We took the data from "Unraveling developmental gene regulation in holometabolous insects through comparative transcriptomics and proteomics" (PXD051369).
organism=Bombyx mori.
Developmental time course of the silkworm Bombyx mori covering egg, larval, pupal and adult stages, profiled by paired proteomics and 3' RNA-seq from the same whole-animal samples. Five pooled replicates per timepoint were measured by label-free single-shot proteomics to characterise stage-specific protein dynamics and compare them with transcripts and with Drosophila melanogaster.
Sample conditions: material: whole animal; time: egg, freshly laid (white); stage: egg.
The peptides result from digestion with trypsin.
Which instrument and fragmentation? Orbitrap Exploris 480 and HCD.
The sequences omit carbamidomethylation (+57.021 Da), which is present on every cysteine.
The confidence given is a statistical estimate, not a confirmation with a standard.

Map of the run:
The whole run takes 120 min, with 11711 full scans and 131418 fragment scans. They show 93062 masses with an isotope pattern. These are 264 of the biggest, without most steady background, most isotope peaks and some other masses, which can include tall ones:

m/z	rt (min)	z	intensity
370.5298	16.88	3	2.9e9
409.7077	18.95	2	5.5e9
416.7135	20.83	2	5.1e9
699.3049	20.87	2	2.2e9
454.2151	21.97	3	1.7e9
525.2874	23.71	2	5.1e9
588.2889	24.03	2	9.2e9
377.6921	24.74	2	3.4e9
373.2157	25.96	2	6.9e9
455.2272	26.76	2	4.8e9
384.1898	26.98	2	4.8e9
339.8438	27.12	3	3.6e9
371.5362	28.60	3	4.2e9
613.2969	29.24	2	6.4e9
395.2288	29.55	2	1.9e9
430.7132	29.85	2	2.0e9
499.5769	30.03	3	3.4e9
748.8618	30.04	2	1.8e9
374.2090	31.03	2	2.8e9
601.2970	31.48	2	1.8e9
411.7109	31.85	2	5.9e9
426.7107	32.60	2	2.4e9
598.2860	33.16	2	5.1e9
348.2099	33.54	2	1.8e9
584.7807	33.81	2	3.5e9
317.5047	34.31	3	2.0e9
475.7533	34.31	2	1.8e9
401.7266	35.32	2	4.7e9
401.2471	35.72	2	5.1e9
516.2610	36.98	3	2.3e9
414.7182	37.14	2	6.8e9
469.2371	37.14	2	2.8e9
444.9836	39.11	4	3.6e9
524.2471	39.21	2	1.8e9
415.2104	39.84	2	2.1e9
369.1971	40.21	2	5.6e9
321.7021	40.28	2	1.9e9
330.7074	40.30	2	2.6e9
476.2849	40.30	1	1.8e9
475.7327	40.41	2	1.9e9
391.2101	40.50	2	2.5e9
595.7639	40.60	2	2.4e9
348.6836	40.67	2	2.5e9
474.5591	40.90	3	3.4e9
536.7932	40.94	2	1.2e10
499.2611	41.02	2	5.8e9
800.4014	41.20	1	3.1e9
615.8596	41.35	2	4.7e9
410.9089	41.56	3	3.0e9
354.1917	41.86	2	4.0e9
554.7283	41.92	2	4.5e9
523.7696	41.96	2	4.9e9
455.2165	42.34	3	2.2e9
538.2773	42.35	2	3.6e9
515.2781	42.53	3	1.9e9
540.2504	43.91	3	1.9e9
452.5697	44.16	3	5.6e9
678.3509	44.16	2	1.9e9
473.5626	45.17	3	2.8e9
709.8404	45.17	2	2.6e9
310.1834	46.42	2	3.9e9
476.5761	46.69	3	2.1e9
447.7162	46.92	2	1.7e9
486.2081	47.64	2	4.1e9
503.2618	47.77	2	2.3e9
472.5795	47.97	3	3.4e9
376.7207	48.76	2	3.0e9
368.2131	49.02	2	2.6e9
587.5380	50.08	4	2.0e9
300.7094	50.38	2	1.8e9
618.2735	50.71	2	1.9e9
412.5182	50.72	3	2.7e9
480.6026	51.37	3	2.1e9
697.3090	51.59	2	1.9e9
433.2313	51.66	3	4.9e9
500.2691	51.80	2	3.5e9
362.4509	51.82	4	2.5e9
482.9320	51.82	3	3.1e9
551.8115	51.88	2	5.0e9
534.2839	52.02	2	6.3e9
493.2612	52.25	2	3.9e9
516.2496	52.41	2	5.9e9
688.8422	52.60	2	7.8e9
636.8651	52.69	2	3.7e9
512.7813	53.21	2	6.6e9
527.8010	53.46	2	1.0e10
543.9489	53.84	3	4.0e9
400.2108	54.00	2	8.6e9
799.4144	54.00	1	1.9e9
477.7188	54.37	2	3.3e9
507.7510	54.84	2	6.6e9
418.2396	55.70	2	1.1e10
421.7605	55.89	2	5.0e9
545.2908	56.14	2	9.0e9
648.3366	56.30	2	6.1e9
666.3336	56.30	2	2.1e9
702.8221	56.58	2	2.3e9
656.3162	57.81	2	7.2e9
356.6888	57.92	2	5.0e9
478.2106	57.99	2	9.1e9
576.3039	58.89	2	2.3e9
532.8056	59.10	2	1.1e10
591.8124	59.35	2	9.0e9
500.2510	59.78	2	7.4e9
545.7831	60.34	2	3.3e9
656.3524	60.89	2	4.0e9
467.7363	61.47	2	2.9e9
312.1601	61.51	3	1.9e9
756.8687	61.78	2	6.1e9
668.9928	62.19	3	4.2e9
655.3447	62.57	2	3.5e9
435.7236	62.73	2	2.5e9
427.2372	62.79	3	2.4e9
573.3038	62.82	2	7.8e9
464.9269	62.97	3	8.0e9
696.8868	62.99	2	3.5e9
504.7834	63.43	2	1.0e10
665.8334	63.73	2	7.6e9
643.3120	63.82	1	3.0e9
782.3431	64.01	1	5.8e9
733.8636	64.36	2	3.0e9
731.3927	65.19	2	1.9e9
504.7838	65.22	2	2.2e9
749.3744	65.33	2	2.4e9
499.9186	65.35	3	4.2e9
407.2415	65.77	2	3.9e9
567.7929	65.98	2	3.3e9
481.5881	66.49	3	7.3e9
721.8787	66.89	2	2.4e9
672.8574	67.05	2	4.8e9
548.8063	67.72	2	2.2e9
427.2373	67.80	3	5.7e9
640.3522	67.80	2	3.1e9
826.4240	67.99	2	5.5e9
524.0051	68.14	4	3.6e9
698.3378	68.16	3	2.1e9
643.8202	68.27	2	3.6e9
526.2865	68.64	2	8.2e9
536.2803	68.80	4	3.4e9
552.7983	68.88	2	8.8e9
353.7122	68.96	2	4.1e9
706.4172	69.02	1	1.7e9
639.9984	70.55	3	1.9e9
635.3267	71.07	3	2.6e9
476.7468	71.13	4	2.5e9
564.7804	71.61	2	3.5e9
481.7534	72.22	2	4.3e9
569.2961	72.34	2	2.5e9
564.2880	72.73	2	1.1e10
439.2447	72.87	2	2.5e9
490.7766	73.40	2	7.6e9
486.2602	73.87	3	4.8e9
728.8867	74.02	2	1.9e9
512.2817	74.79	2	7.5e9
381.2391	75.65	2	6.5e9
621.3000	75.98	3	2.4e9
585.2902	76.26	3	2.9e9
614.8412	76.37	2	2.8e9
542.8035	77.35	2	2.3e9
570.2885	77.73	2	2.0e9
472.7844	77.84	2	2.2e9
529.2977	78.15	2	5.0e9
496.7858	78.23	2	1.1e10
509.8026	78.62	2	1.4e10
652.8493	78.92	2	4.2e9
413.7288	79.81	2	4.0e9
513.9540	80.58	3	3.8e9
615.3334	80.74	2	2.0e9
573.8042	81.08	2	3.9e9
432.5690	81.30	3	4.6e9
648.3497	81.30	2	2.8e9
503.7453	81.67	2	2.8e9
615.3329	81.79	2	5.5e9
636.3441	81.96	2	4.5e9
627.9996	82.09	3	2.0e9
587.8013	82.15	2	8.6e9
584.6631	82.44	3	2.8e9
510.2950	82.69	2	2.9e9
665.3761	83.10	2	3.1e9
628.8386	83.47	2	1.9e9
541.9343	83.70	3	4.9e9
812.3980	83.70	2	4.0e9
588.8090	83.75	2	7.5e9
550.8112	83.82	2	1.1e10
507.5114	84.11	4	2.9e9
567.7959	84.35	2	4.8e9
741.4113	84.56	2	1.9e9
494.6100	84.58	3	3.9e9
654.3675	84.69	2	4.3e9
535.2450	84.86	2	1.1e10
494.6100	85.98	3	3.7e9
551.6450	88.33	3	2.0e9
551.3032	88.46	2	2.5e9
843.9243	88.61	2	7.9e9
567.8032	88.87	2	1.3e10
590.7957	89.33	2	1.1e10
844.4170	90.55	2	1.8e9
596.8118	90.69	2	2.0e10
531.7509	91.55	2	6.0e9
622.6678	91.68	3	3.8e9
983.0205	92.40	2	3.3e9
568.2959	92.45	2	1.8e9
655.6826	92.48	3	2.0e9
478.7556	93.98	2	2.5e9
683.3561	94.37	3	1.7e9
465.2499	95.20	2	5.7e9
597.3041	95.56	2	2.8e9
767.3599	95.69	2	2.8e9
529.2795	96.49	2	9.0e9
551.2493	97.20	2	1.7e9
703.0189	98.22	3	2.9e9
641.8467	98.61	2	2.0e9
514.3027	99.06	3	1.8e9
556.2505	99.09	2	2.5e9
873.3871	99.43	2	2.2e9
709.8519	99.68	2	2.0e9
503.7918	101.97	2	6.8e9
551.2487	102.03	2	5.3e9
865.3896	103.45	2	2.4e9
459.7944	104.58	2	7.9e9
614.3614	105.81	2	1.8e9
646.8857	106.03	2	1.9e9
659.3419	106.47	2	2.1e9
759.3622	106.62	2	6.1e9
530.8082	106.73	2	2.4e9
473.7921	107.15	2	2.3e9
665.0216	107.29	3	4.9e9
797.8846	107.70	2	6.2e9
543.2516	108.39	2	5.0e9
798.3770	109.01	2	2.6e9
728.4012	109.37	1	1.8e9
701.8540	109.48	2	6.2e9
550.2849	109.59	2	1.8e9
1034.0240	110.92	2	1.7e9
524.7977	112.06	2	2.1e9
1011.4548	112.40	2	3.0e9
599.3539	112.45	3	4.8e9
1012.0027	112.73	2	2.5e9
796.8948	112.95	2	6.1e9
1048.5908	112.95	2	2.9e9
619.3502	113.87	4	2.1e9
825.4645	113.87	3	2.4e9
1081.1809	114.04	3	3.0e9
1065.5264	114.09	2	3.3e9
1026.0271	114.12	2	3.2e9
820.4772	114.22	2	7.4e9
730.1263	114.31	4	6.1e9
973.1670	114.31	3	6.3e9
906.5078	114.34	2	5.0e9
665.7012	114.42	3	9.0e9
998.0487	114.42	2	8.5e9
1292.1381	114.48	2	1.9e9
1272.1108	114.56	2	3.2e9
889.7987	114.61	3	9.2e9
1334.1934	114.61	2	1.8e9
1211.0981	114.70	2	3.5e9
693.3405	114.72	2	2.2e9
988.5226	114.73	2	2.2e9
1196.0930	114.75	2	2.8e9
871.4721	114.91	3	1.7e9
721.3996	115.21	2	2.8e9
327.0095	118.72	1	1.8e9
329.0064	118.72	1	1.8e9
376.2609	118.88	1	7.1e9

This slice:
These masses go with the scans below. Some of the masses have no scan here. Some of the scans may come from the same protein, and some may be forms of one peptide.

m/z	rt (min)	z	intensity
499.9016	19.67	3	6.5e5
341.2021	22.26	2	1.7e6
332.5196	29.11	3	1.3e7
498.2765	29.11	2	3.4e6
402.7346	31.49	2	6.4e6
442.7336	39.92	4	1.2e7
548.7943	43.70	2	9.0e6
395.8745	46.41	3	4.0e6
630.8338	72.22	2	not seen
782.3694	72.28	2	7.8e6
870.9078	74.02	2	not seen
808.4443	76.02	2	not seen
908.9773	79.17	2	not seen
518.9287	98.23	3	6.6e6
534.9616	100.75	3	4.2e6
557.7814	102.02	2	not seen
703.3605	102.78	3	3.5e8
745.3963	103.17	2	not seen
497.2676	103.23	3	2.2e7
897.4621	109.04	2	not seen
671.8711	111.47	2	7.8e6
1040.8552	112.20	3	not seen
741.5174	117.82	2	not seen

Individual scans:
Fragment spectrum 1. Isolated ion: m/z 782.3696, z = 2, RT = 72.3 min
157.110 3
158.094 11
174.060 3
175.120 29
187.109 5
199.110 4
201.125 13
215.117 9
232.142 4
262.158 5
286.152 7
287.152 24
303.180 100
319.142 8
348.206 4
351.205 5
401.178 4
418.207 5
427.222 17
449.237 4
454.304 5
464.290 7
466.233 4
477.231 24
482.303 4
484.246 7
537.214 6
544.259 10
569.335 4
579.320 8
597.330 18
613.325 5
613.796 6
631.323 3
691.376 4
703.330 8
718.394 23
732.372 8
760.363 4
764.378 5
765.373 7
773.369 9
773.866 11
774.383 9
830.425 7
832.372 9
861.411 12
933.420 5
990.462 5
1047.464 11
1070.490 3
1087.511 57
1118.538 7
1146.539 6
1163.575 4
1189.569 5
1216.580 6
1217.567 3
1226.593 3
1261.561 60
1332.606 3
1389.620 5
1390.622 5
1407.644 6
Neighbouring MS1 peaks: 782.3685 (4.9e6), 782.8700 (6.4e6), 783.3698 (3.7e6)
Likeliest peptide: [Acetyl]-MFRPEETNVDAGR
Conf.: high, 99%
Source protein: TIP41-like protein (A0A8R2M0A0)
Assignments:
- y1, 175.12
- y2, 232.14
- y3, 303.18
- y4, 418.21
- y6, 631.32
- y7, 732.37
- y8, 861.41
- y9, 990.46
- y10, 1087.51
- y10(2+), 544.26
- b1, 174.06
- b3, 477.23
- b5, 703.33
- b6, 832.37
- b7, 933.42
- b8, 1047.46
- b9, 1146.54
- b10, 1261.56
- b11, 1332.61
- b12, 1389.62
- y1-H2O, 157.11
- y1-NH3, 158.09
- y2-NH3, 215.12
- y3-NH3, 286.15
- y4-NH3, 401.18
- y10-NH3, 1070.49
- y11-NH3, 1226.59
- y11-NH3(2+), 613.80
- a3, 449.24
- a9, 1118.54
- prec-H2O(2+), 773.37
- prec-H2O(2+) 13C, 773.87
- b12 13C, 1390.62

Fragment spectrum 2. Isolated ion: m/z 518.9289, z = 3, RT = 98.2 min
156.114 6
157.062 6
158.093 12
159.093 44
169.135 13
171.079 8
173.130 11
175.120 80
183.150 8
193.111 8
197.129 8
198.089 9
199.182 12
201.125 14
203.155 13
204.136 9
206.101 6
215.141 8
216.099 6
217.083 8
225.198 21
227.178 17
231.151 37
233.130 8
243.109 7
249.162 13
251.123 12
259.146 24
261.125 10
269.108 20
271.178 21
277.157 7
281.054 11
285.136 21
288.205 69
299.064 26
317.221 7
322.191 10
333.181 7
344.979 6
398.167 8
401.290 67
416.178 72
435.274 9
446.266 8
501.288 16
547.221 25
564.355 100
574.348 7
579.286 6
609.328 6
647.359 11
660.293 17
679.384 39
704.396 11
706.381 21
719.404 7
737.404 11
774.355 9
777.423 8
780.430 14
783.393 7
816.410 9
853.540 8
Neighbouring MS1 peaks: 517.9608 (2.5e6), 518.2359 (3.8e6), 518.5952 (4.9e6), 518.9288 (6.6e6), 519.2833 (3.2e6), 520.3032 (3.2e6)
Likeliest peptide: MFHMLNTDYILR as its M+1 isotope
Conf.: high, 99%
Source protein: TIP41-like protein (A0A8R2M0A0)
Assignments:
- y1, 175.12
- y2, 288.21
- y3, 401.29
- y4, 564.36
- y5, 679.38
- y6, 780.43
- b3, 416.18
- b4, 547.22
- b6, 774.36
- y1-NH3, 158.09
- y2-NH3, 271.18
- b3-H2O, 398.17
- a2, 251.12
- int NT-H2O, 198.09
- int IL-CO, 199.18
- int NT, 216.10
- int TD, 217.08
- int IL, 227.18
- int YI-CO, 249.16
- int HM, 269.11
- int YI, 277.16
- int FH, 285.14

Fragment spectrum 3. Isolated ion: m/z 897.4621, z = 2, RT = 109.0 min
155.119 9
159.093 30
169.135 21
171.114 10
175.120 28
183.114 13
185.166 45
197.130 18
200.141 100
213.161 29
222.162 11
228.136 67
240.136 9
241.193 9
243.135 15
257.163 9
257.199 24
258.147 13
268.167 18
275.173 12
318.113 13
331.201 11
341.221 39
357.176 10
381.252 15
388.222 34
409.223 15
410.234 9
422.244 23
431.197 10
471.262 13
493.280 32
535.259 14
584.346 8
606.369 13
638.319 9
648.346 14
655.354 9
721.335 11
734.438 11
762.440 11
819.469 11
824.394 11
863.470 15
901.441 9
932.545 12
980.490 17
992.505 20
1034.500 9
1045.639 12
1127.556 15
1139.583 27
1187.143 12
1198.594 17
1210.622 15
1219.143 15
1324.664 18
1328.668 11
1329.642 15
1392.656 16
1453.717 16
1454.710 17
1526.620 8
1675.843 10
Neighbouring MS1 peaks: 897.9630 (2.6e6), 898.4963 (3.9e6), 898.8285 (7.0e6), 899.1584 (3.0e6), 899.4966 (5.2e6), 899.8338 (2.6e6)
Likeliest peptide: NLLENAFEEQIAFQK
Conf.: high, 99%
Source protein: DNA replication licensing factor MCM3 (101738840, A0A8R2AGM5)
Assignments:
- y2, 275.17
- y3, 422.24
- y4, 493.28
- y5, 606.37
- y7, 863.47
- y8, 992.51
- y9, 1139.58
- y10, 1210.62
- y11, 1324.66
- y12, 1453.72
- b2, 228.14
- b3, 341.22
- y2-H2O, 257.16
- y2-NH3, 258.15
- b6-NH3, 638.32
- a2, 200.14
- y12 13C, 1454.71

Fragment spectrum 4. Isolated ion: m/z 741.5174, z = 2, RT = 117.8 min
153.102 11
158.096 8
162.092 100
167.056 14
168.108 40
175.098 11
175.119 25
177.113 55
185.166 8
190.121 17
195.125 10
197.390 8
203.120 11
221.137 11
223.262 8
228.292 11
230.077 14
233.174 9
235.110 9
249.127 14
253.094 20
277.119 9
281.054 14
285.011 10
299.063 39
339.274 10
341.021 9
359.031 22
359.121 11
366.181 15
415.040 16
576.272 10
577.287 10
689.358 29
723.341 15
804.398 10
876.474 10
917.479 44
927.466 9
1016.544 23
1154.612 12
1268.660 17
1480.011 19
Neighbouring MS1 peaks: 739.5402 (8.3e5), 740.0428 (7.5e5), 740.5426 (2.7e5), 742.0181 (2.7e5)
Likeliest peptide: not identified

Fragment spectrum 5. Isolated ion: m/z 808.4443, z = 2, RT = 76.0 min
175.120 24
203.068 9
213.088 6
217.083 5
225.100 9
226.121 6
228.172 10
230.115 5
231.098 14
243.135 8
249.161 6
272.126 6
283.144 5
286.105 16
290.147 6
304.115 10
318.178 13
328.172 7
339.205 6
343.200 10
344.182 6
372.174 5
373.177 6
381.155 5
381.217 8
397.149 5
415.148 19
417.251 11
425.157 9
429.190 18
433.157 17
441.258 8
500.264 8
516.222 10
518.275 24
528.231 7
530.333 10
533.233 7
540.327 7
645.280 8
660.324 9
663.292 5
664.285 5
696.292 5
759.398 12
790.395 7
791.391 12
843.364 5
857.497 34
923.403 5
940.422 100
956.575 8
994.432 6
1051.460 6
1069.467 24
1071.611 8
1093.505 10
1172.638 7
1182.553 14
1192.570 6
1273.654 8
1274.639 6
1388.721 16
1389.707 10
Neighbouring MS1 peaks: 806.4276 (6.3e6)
Likeliest peptide: VKDTTDVPMVLVGNK
Conf.: high, 99%
Source protein: small monomeric GTPase (ras3, Q5KT57)
Assignments:
- y3, 318.18
- y4, 417.25
- y5, 530.33
- y8, 857.50
- y9, 956.58
- y11, 1172.64
- y13, 1388.72
- b2, 228.17
- b3, 343.20
- b6, 660.32
- b7, 759.40

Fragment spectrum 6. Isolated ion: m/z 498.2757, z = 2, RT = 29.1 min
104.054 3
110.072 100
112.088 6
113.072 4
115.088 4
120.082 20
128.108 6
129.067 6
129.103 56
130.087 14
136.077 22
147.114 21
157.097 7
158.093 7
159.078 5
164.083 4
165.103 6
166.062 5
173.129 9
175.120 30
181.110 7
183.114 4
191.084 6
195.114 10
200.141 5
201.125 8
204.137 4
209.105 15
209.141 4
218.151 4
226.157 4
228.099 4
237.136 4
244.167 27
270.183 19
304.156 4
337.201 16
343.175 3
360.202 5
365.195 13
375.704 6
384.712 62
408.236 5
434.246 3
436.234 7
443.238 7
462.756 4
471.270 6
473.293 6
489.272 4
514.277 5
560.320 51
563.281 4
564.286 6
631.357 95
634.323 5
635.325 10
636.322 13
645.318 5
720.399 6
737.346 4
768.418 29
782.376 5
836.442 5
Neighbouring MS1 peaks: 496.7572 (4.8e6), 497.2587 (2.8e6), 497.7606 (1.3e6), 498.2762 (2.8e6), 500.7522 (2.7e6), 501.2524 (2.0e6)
Likeliest peptide: AGVHASLNAR
Conf.: high, 99%
Source protein: DNA replication licensing factor MCM3 (101738840, A0A8R2AGM5)
Assignments:
- y1, 175.12
- y3, 360.20
- y5, 560.32
- y6, 631.36
- y7, 768.42
- y7(2+), 384.71
- y8(2+), 434.25
- y9(2+), 462.76
- b2, 129.07
- b4, 365.20
- b5, 436.23
- b8(2+), 375.70
- y1-NH3, 158.09
- y3-NH3, 343.18
- a3, 200.14
- a4, 337.20
- a5, 408.24
- prec-H2O(2+), 489.27
- int GV-CO, 129.10
- int GV, 157.10
- int AS, 159.08
- int SL-CO, 173.13
- int HA-CO, 181.11
- int SL-H2O, 183.11
- int SL, 201.13
- int HA, 209.11
- int VH-CO, 209.14
- int VH, 237.14
- H immonium, 110.07
- R-NH3 immonium, 112.09

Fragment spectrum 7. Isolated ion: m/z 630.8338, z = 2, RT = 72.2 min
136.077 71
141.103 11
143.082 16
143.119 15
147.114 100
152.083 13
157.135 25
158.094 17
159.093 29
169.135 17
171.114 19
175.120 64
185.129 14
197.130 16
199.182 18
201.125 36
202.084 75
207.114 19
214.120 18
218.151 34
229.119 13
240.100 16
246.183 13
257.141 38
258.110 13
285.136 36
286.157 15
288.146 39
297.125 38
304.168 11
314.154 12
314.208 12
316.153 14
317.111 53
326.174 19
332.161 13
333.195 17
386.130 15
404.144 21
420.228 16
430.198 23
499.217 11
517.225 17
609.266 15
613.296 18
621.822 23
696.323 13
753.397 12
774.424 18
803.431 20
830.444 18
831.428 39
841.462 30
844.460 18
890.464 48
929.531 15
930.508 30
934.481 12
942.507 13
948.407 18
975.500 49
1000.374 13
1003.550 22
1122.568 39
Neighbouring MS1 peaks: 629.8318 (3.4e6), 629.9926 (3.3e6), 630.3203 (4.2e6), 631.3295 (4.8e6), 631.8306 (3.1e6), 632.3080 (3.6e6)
Likeliest peptide: QEISGLEELSR
Conf.: low, 60%
Source protein: Golgi pH regulator (A0A8R2AGY0), if the peptide is right
Assignments:
- y1, 175.12
- y7, 803.43
- y8, 890.46
- y9, 1003.55
- b2, 258.11
- y1-NH3, 158.09
- b2-H2O, 240.10
- prec-H2O(2+), 621.82

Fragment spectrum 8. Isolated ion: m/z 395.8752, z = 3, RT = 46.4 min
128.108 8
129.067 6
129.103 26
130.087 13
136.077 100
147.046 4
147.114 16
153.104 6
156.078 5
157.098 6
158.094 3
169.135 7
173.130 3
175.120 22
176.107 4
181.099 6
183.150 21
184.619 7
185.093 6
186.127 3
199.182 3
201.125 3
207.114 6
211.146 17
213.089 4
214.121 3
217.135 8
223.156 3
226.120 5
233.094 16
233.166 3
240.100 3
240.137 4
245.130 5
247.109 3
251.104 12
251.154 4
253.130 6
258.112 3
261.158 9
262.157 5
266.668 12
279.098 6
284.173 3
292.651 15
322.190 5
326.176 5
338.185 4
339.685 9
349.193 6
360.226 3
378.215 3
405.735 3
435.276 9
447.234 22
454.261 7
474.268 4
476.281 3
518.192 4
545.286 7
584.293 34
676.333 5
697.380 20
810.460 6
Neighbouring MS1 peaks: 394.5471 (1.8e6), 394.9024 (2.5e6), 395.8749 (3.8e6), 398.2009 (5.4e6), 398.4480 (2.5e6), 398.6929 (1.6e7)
Likeliest peptide: YDPLLHGNTR
Conf.: high, 99%
Source protein: DNA replication licensing factor MCM3 (101738840, A0A8R2AGM5)
Assignments:
- y1, 175.12
- y4, 447.23
- y5, 584.29
- y5(2+), 292.65
- y6, 697.38
- y6(2+), 349.19
- y7, 810.46
- y7(2+), 405.74
- y8(2+), 454.26
- b2, 279.10
- y1-NH3, 158.09
- a2, 251.10
- int PL-CO, 183.15
- int DP-CO, 185.09
- int PL, 211.15
- int DP, 213.09
- int LH-CO, 223.16
- int LH, 251.15
- int DPL, 326.18
- Y immonium, 136.08

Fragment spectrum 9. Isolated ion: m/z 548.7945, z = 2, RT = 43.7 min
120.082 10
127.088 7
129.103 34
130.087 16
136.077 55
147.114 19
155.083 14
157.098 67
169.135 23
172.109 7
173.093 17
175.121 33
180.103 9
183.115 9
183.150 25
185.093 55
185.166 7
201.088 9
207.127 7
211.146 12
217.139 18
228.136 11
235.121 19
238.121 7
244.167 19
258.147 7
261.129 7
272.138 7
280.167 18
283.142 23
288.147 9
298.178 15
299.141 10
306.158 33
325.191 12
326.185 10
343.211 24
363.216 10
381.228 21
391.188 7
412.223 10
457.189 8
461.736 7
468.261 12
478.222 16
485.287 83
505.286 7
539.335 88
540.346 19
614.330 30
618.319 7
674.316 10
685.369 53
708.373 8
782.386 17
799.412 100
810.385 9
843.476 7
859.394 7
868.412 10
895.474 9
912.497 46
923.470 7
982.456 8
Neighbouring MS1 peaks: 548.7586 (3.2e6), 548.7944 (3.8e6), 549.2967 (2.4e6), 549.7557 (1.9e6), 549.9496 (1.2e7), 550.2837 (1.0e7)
Likeliest peptide: SPLNAEPVNR
Conf.: high, 99%
Source protein: Acyl-coenzyme A oxidase (A0A8R2AQ65)
Assignments:
- y1, 175.12
- y4, 485.29
- y5, 614.33
- y6, 685.37
- y7, 799.41
- y8, 912.50
- b2, 185.09
- b3, 298.18
- b4, 412.22
- y2-NH3, 272.14
- y4-NH3, 468.26
- y7-NH3, 782.39
- y8-NH3, 895.47
- b3-H2O, 280.17
- a2, 157.10
- int AE-CO, 173.09
- int PL-CO, 183.15
- int AE, 201.09
- int PL, 211.15
- int PLN, 325.19
Looks chimeric with: INSYNIDEK [z=2] - y1 147.11, b2 228.14, y3 391.19, y5 618.32, y7 868.41, y8 982.46

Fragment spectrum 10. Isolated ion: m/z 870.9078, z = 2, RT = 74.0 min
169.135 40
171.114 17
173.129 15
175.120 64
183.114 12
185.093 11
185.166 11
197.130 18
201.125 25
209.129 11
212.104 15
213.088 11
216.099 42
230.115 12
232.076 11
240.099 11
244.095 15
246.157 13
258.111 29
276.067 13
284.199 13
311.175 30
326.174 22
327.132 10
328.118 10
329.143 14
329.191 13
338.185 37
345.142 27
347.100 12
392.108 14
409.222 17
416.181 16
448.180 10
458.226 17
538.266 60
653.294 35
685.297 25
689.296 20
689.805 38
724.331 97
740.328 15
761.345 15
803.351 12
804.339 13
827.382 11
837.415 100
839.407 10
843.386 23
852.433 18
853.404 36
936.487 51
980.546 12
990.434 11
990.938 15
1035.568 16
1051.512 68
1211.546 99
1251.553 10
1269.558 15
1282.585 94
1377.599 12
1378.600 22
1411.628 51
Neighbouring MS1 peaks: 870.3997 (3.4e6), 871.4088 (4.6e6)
Likeliest peptide: LSQEACDVIADEYAR as its M+1 isotope
Conf.: high, 99%
Source protein: DNA replication licensing factor MCM3 (101738840, A0A8R2AGM5)
Assignments:
- y1, 175.12
- y2, 246.16
- y3, 409.22
- y4, 538.27
- y5, 653.29
- y6, 724.33
- y7, 837.42
- y8, 936.49
- y9, 1051.51
- y10, 1211.55
- y11, 1282.59
- y12, 1411.63
- b2, 201.13
- b4, 458.23
- b6, 689.30
- y13-H2O(2+), 761.35
- b2-H2O, 183.11
- b3-H2O, 311.18
- a2, 173.13
- int SQ, 216.10
- int QE-CO, 230.12
- int AC, 232.08
- int QE-H2O, 240.10
- int QE, 258.11
- int CD, 276.07
- int VIA, 284.20
- int SQE-H2O, 327.13
- int SQE, 345.14
- int SQEA, 416.18

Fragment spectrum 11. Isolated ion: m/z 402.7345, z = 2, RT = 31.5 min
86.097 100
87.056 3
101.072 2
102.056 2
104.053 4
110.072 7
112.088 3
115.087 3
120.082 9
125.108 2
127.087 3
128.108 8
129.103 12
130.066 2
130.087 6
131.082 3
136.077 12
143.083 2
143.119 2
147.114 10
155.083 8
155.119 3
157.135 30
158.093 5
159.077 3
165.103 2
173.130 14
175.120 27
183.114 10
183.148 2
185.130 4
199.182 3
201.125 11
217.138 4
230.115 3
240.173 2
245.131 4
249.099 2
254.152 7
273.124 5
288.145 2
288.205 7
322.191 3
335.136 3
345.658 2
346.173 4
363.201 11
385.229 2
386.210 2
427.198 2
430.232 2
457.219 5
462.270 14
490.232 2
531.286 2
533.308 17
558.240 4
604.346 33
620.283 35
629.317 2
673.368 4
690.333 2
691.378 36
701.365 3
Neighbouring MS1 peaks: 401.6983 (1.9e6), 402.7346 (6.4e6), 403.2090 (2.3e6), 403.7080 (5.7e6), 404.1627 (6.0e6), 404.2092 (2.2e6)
Likeliest peptide: LSAAVSTR
Conf.: high, 99%
Source protein: Acyl-coenzyme A oxidase (A0A8R2AQ65)
Assignments:
- y1, 175.12
- y3, 363.20
- y4, 462.27
- y5, 533.31
- y6, 604.35
- y7, 691.38
- b2, 201.13
- y1-NH3, 158.09
- y3-NH3, 346.17
- y7-H2O, 673.37
- b2-H2O, 183.11
- b3-H2O, 254.15
- a2, 173.13
- int AA-CO, 115.09
- int SA-CO, 131.08
- int AA, 143.08
- int SA, 159.08
- int SAA, 230.12
- L/I immonium, 86.10
- R-NH3 immonium, 112.09

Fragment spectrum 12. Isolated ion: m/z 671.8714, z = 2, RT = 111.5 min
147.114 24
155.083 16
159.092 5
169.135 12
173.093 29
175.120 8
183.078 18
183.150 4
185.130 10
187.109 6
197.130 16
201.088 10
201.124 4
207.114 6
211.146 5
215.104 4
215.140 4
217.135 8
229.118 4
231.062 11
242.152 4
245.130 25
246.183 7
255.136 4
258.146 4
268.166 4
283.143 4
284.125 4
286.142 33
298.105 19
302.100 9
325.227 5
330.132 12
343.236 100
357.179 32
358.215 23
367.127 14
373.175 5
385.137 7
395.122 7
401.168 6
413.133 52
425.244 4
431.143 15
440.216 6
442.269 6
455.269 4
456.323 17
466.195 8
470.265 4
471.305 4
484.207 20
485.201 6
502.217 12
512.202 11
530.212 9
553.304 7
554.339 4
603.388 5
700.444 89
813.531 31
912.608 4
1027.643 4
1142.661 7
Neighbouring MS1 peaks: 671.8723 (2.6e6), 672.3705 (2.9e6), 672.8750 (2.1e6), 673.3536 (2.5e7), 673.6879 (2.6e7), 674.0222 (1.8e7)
Likeliest peptide: EADDVIPFLPVK
Conf.: high, 99%
Source protein: TIP41-like protein (A0A8R2M0A0)
Assignments:
- y1, 147.11
- y2, 246.18
- y3, 343.24
- y4, 456.32
- y5, 603.39
- y6, 700.44
- y7, 813.53
- y10, 1142.66
- b2, 201.09
- b4, 431.14
- b5, 530.21
- y3-H2O, 325.23
- b2-H2O, 183.08
- b3-H2O, 298.11
- b4-H2O, 413.13
- b5-H2O, 512.20
- a2, 173.09
- a5, 502.22
- int PV-CO, 169.14
- int IP-CO, 183.15
- int DV-CO, 187.11
- int PV, 197.13
- int IP, 211.15
- int DV, 215.10
- int PF-CO, 217.14
- int DD, 231.06
- int PF, 245.13
- int ADD, 302.10
- int DDV, 330.13
- int IPF, 358.22
- int ADDV, 401.17
- int DVIP, 425.24
- int PFLP, 455.27
- int PFLPV, 554.34

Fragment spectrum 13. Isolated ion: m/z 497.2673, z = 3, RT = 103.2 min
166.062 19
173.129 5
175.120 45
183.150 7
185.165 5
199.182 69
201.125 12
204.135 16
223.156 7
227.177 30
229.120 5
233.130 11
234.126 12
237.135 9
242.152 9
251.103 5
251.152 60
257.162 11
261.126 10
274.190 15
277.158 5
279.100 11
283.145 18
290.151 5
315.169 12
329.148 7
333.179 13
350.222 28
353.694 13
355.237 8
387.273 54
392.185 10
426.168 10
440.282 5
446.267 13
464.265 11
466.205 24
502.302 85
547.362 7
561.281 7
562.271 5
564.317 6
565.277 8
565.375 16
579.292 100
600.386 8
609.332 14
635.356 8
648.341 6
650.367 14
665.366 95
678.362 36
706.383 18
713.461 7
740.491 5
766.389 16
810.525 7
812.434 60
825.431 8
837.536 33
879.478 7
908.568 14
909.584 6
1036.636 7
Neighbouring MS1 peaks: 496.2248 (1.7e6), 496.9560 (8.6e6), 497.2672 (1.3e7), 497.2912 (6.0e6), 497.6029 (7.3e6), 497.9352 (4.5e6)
Likeliest peptide: IHVNDVFYDLVR
Conf.: high, 99%
Source protein: small monomeric GTPase (ras3, Q5KT57)
Assignments:
- y1, 175.12
- y2, 274.19
- y3, 387.27
- y4, 502.30
- y5, 665.37
- y6, 812.43
- b2, 251.15
- b3, 350.22
- b4, 464.27
- b5, 579.29
- b5(2+), 290.15
- b6, 678.36
- b7, 825.43
- y2-NH3, 257.16
- y5-NH3, 648.34
- b5-H2O, 561.28
- b5-NH3, 562.27
- a2, 223.16
- a6, 650.37
- int DL-CO, 201.13
- int DL, 229.12
- int HV, 237.14
- int YD-CO, 251.10
- int YD, 279.10
- int VND, 329.15
- int YDL, 392.19
- int FYD, 426.17
- int HVND, 466.21

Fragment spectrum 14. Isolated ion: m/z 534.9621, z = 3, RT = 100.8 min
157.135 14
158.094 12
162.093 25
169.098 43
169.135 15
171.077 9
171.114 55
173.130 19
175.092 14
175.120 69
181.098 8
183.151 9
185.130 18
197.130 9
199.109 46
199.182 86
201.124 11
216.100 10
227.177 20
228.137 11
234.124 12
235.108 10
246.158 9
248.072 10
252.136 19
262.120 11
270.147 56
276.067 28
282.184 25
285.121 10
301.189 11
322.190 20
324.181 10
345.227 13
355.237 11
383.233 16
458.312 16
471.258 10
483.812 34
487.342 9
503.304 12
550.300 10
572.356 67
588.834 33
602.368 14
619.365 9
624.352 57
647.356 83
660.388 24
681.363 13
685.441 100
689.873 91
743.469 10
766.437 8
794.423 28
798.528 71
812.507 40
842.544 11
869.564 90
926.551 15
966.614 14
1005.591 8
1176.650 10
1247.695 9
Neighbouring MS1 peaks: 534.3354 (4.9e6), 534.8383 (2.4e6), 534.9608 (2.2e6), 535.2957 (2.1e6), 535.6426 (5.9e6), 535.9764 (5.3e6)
Likeliest peptide: SGASINFNPLDALKR
Conf.: fairly high, 90%
Source protein: TIP41-like protein (A0A8R2M0A0)
Assignments:
- y1, 175.12
- y4, 487.34
- y5, 602.37
- y7, 812.51
- y8, 926.55
- b3, 216.10
- y1-NH3, 158.09
- b4-H2O, 285.12
Looks chimeric with: TPALLNLVAR [z=2] - b2 199.11, y2 246.16, b3 270.15, y3 345.23, b4 383.23, y4 458.31, y5 572.36, y6 685.44, y7 798.53, y8 869.56, y9 966.61

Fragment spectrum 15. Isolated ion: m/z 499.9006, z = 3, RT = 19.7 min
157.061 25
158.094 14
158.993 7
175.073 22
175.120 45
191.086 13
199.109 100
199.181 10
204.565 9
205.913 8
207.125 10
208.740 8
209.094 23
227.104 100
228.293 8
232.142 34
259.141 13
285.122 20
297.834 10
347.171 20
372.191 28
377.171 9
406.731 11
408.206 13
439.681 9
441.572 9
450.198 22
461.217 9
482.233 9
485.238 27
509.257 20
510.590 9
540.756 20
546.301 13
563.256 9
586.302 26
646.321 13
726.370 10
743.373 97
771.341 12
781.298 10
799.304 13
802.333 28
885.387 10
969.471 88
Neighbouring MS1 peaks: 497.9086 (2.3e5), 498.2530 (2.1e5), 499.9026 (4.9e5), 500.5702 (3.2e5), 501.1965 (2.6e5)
Likeliest peptide: SSQPEPEPHTSSSK
Conf.: fairly high, 90%
Source protein: DNA replication licensing factor MCM3 (101738840, A0A8R2AGM5)
Assignments:
- y4, 408.21
- y5, 509.26
- y6, 646.32
- y7, 743.37
- y7(2+), 372.19
- y9, 969.47
- y9(2+), 485.24
- b2, 175.07
- y10-H2O(2+), 540.76
- b2-H2O, 157.06
- b3-H2O, 285.12
- int PEPH, 461.22

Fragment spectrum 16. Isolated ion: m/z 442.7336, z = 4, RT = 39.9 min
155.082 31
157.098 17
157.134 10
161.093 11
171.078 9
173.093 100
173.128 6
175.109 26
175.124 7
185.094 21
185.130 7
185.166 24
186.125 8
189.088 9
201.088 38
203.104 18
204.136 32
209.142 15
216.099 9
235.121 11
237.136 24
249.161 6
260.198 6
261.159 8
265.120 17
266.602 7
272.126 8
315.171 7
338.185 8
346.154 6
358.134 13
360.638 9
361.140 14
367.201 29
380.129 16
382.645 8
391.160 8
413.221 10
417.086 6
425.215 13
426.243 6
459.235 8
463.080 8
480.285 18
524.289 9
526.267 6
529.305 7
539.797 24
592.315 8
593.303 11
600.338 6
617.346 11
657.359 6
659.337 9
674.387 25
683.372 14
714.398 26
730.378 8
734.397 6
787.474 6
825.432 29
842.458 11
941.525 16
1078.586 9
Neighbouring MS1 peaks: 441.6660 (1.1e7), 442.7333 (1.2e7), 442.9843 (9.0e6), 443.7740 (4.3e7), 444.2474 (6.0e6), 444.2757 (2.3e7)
Likeliest peptide: AETTSTVHVQPHLYGK
Conf.: medium, 75%
Assignments:
- y2, 204.14
- y3, 367.20
- y4, 480.29
- y5, 617.35
- y6, 714.40
- y7, 842.46
- y8, 941.53
- y9, 1078.59
- y9(2+), 539.80
- y12(2+), 683.37
- b2, 201.09
- y2-H2O, 186.13
- y7-NH3, 825.43
- y7-NH3(2+), 413.22
- a2, 173.09
- int TVH, 338.19
- int STVH, 425.22

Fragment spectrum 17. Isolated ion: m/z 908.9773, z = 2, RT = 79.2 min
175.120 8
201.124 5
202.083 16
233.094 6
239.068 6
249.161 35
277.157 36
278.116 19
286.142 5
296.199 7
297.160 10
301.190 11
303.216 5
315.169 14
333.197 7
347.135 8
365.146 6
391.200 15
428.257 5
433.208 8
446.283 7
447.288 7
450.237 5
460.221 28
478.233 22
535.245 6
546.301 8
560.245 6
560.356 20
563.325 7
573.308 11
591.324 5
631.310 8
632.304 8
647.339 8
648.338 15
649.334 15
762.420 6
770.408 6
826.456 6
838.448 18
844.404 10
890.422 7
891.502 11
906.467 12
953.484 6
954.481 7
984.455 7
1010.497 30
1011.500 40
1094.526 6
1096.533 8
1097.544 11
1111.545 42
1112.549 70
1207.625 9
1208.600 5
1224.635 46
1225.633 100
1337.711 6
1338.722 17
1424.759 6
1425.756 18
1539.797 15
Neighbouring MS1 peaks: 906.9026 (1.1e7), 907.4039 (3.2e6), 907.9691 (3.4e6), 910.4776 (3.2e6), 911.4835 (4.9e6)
Likeliest peptide: none found
Some peaks fit a peptide that may have been co-isolated: LYNSILTGDYDSAVRK [z=2] - b2 277.16, y2 303.22, b3 391.20, b4 478.23, y7 838.45, y9 1010.50, y10 1111.55, y12 1337.71

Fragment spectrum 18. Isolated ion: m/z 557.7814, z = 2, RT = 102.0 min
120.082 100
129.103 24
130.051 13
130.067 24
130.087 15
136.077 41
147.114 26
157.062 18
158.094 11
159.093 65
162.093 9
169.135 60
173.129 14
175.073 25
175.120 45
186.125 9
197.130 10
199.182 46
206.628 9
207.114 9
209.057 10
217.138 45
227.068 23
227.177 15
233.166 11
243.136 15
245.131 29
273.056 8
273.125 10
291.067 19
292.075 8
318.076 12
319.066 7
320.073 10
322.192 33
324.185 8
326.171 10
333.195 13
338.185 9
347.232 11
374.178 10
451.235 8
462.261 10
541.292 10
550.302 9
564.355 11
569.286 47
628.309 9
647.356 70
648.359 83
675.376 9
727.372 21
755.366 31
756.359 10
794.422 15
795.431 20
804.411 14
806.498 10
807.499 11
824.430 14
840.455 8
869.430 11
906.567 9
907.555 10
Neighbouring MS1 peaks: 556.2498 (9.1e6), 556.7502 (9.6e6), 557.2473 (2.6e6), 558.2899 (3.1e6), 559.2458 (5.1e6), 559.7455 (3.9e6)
Likeliest peptide: no confident match

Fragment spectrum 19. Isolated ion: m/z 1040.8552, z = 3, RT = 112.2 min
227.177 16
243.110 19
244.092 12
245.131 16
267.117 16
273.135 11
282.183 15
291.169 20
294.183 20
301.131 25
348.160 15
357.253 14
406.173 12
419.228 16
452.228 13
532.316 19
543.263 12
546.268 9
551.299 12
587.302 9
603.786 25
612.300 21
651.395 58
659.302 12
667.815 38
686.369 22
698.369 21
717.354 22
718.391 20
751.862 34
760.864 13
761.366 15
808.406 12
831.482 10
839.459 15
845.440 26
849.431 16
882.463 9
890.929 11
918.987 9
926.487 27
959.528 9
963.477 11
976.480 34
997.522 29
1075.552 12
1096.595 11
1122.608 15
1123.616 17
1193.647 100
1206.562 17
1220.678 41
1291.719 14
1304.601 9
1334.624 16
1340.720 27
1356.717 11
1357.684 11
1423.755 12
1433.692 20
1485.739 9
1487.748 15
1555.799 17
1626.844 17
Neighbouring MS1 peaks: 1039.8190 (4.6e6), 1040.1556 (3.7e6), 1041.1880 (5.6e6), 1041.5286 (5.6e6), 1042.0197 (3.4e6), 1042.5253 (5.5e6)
Likeliest peptide: no peptide assigned

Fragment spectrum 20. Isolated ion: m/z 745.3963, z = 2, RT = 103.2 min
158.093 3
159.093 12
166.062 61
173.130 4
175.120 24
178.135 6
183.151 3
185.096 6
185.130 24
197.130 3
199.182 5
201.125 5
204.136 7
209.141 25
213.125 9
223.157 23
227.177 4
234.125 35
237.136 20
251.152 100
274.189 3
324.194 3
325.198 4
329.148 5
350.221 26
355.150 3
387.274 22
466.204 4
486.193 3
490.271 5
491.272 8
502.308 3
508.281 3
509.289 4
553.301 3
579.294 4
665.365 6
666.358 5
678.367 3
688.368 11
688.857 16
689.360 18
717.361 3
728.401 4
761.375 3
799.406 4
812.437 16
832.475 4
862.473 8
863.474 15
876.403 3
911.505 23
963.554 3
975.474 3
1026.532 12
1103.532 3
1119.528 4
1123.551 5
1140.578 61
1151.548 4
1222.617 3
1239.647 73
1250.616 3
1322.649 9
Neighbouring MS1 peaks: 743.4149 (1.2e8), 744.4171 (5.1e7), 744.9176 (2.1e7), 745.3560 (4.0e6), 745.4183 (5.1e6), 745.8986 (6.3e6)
Same neutral mass as scan 13, at another charge and at about the same time. Shared peaks include scan 13's b3, b5, b6, y1, y2, y3, y5 and y6.
Likeliest peptide: IHVNDVFYDLVR
Conf.: high, 99%
Source protein: small monomeric GTPase (ras3, Q5KT57)
Assignments:
- y1, 175.12
- y2, 274.19
- y3, 387.27
- y5, 665.37
- y6, 812.44
- y7, 911.51
- y8, 1026.53
- y9, 1140.58
- y10, 1239.65
- y11(2+), 688.86
- b2, 251.15
- b3, 350.22
- b5, 579.29
- b6, 678.37
- b9, 1103.53
- y1-NH3, 158.09
- y9-NH3, 1123.55
- y10-NH3, 1222.62
- a2, 223.16
- int HV-CO, 209.14
- int HV, 237.14
- int VND, 329.15
- y11(2+) 13C, 689.36

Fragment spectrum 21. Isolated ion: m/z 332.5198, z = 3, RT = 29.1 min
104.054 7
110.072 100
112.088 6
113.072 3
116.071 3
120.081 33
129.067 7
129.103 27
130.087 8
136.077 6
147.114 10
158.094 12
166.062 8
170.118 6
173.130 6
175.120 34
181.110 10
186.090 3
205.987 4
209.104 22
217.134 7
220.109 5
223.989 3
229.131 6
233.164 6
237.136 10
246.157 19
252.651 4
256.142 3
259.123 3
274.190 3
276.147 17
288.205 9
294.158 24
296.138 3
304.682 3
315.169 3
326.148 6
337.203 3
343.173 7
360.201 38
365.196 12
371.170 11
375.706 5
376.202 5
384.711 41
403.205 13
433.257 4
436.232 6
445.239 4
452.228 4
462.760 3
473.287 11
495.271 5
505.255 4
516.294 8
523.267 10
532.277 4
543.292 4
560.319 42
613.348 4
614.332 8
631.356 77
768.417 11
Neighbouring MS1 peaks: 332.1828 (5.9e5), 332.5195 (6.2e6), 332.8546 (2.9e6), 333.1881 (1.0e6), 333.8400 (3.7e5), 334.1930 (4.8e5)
The same neutral mass as scan 6, in a different charge state and at about the same time. Recurring here: that scan's b5, y1, y3, y5, y6, y7, y7(2+) and y9(2+).
Likeliest peptide: AGVHASLNAR
Conf.: high, 99%
Source protein: DNA replication licensing factor MCM3 (101738840, A0A8R2AGM5)
Assignments:
- y1, 175.12
- y2, 246.16
- y3, 360.20
- y4, 473.29
- y5, 560.32
- y6, 631.36
- y7, 768.42
- y7(2+), 384.71
- y9(2+), 462.76
- b2, 129.07
- b4, 365.20
- b5, 436.23
- b6, 523.27
- y1-NH3, 158.09
- y2-NH3, 229.13
- y3-NH3, 343.17
- y5-NH3, 543.29
- y6-H2O, 613.35
- y6-NH3, 614.33
- y7-H2O(2+), 375.71
- y7-NH3(2+), 376.20
- b6-H2O, 505.26
- a4, 337.20
- a6, 495.27
- int HA-CO, 181.11
- int NA, 186.09
- int HA, 209.10
- int VH, 237.14
- int GVH, 294.16
- int HAS, 296.14
- int SLN, 315.17
- H immonium, 110.07
- R-NH3 immonium, 112.09

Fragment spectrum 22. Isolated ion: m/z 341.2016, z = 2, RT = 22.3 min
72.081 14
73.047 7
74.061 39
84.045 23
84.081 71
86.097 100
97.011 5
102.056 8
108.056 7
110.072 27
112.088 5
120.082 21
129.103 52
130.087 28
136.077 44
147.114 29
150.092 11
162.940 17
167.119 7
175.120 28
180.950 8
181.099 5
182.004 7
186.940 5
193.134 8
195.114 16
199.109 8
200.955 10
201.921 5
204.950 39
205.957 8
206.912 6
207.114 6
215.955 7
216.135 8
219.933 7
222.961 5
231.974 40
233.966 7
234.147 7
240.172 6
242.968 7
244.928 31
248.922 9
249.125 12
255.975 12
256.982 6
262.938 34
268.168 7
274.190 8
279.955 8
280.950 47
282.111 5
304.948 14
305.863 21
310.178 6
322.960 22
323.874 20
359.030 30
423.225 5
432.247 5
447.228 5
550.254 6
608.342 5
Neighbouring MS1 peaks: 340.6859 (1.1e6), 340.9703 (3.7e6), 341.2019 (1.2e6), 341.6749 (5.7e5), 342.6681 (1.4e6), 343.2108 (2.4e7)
Likeliest peptide: unidentified

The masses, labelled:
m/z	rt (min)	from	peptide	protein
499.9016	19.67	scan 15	SSQPEPEPHTSSSK	DNA replication licensing factor MCM3 (A0A8R2AGM5)
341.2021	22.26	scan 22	no label	-
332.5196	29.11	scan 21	AGVHASLNAR	DNA replication licensing factor MCM3 (A0A8R2AGM5)
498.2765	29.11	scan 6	AGVHASLNAR	DNA replication licensing factor MCM3 (A0A8R2AGM5)
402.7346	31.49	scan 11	LSAAVSTR	Acyl-coenzyme A oxidase (A0A8R2AQ65)
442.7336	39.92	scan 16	AETTSTVHVQPHLYGK (uncertain)	-
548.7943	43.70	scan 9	SPLNAEPVNR	Acyl-coenzyme A oxidase (A0A8R2AQ65)
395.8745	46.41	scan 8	YDPLLHGNTR	DNA replication licensing factor MCM3 (A0A8R2AGM5)
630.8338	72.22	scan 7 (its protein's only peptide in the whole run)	QEISGLEELSR (uncertain)	Golgi pH regulator (A0A8R2AGY0), if the peptide is right (rests on one peptide)
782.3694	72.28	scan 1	[Acetyl]-MFRPEETNVDAGR	TIP41-like protein (A0A8R2M0A0)
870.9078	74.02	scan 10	LSQEACDVIADEYAR as its M+1 isotope	DNA replication licensing factor MCM3 (A0A8R2AGM5)
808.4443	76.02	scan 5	VKDTTDVPMVLVGNK	ras3
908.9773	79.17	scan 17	no label	-
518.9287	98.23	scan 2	MFHMLNTDYILR as its M+1 isotope	TIP41-like protein (A0A8R2M0A0)
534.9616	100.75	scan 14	SGASINFNPLDALKR	TIP41-like protein (A0A8R2M0A0)
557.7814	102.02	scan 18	no label	-
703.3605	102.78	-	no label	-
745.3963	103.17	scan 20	IHVNDVFYDLVR	ras3
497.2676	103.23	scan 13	IHVNDVFYDLVR	ras3
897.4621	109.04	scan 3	NLLENAFEEQIAFQK	DNA replication licensing factor MCM3 (A0A8R2AGM5)
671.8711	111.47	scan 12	EADDVIPFLPVK	TIP41-like protein (A0A8R2M0A0)
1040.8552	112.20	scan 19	no label	-
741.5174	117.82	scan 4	no label	-

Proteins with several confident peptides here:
- Scans 1, 2, 12 and 14: 4 peptides of TIP41-like protein (A0A8R2M0A0). These scans cover residues 1-13, 84-98, 218-229 and 250-261 of its 274 residues.
- Scans 3, 6, 8, 10, 15 and 21: 5 peptides of DNA replication licensing factor MCM3 (101738840, A0A8R2AGM5). These scans cover residues 62-76, 434-443, 546-555, 581-595 and 715-728 of its 801 residues.
- Scans 5, 13 and 20: 2 peptides of small monomeric GTPase (ras3, Q5KT57). These scans cover residues 103-117 and 151-162 of its 184 residues.
- Scans 9 and 11: 2 peptides of Acyl-coenzyme A oxidase (A0A8R2AQ65). These scans cover residues 494-501 and 641-650 of its 664 residues.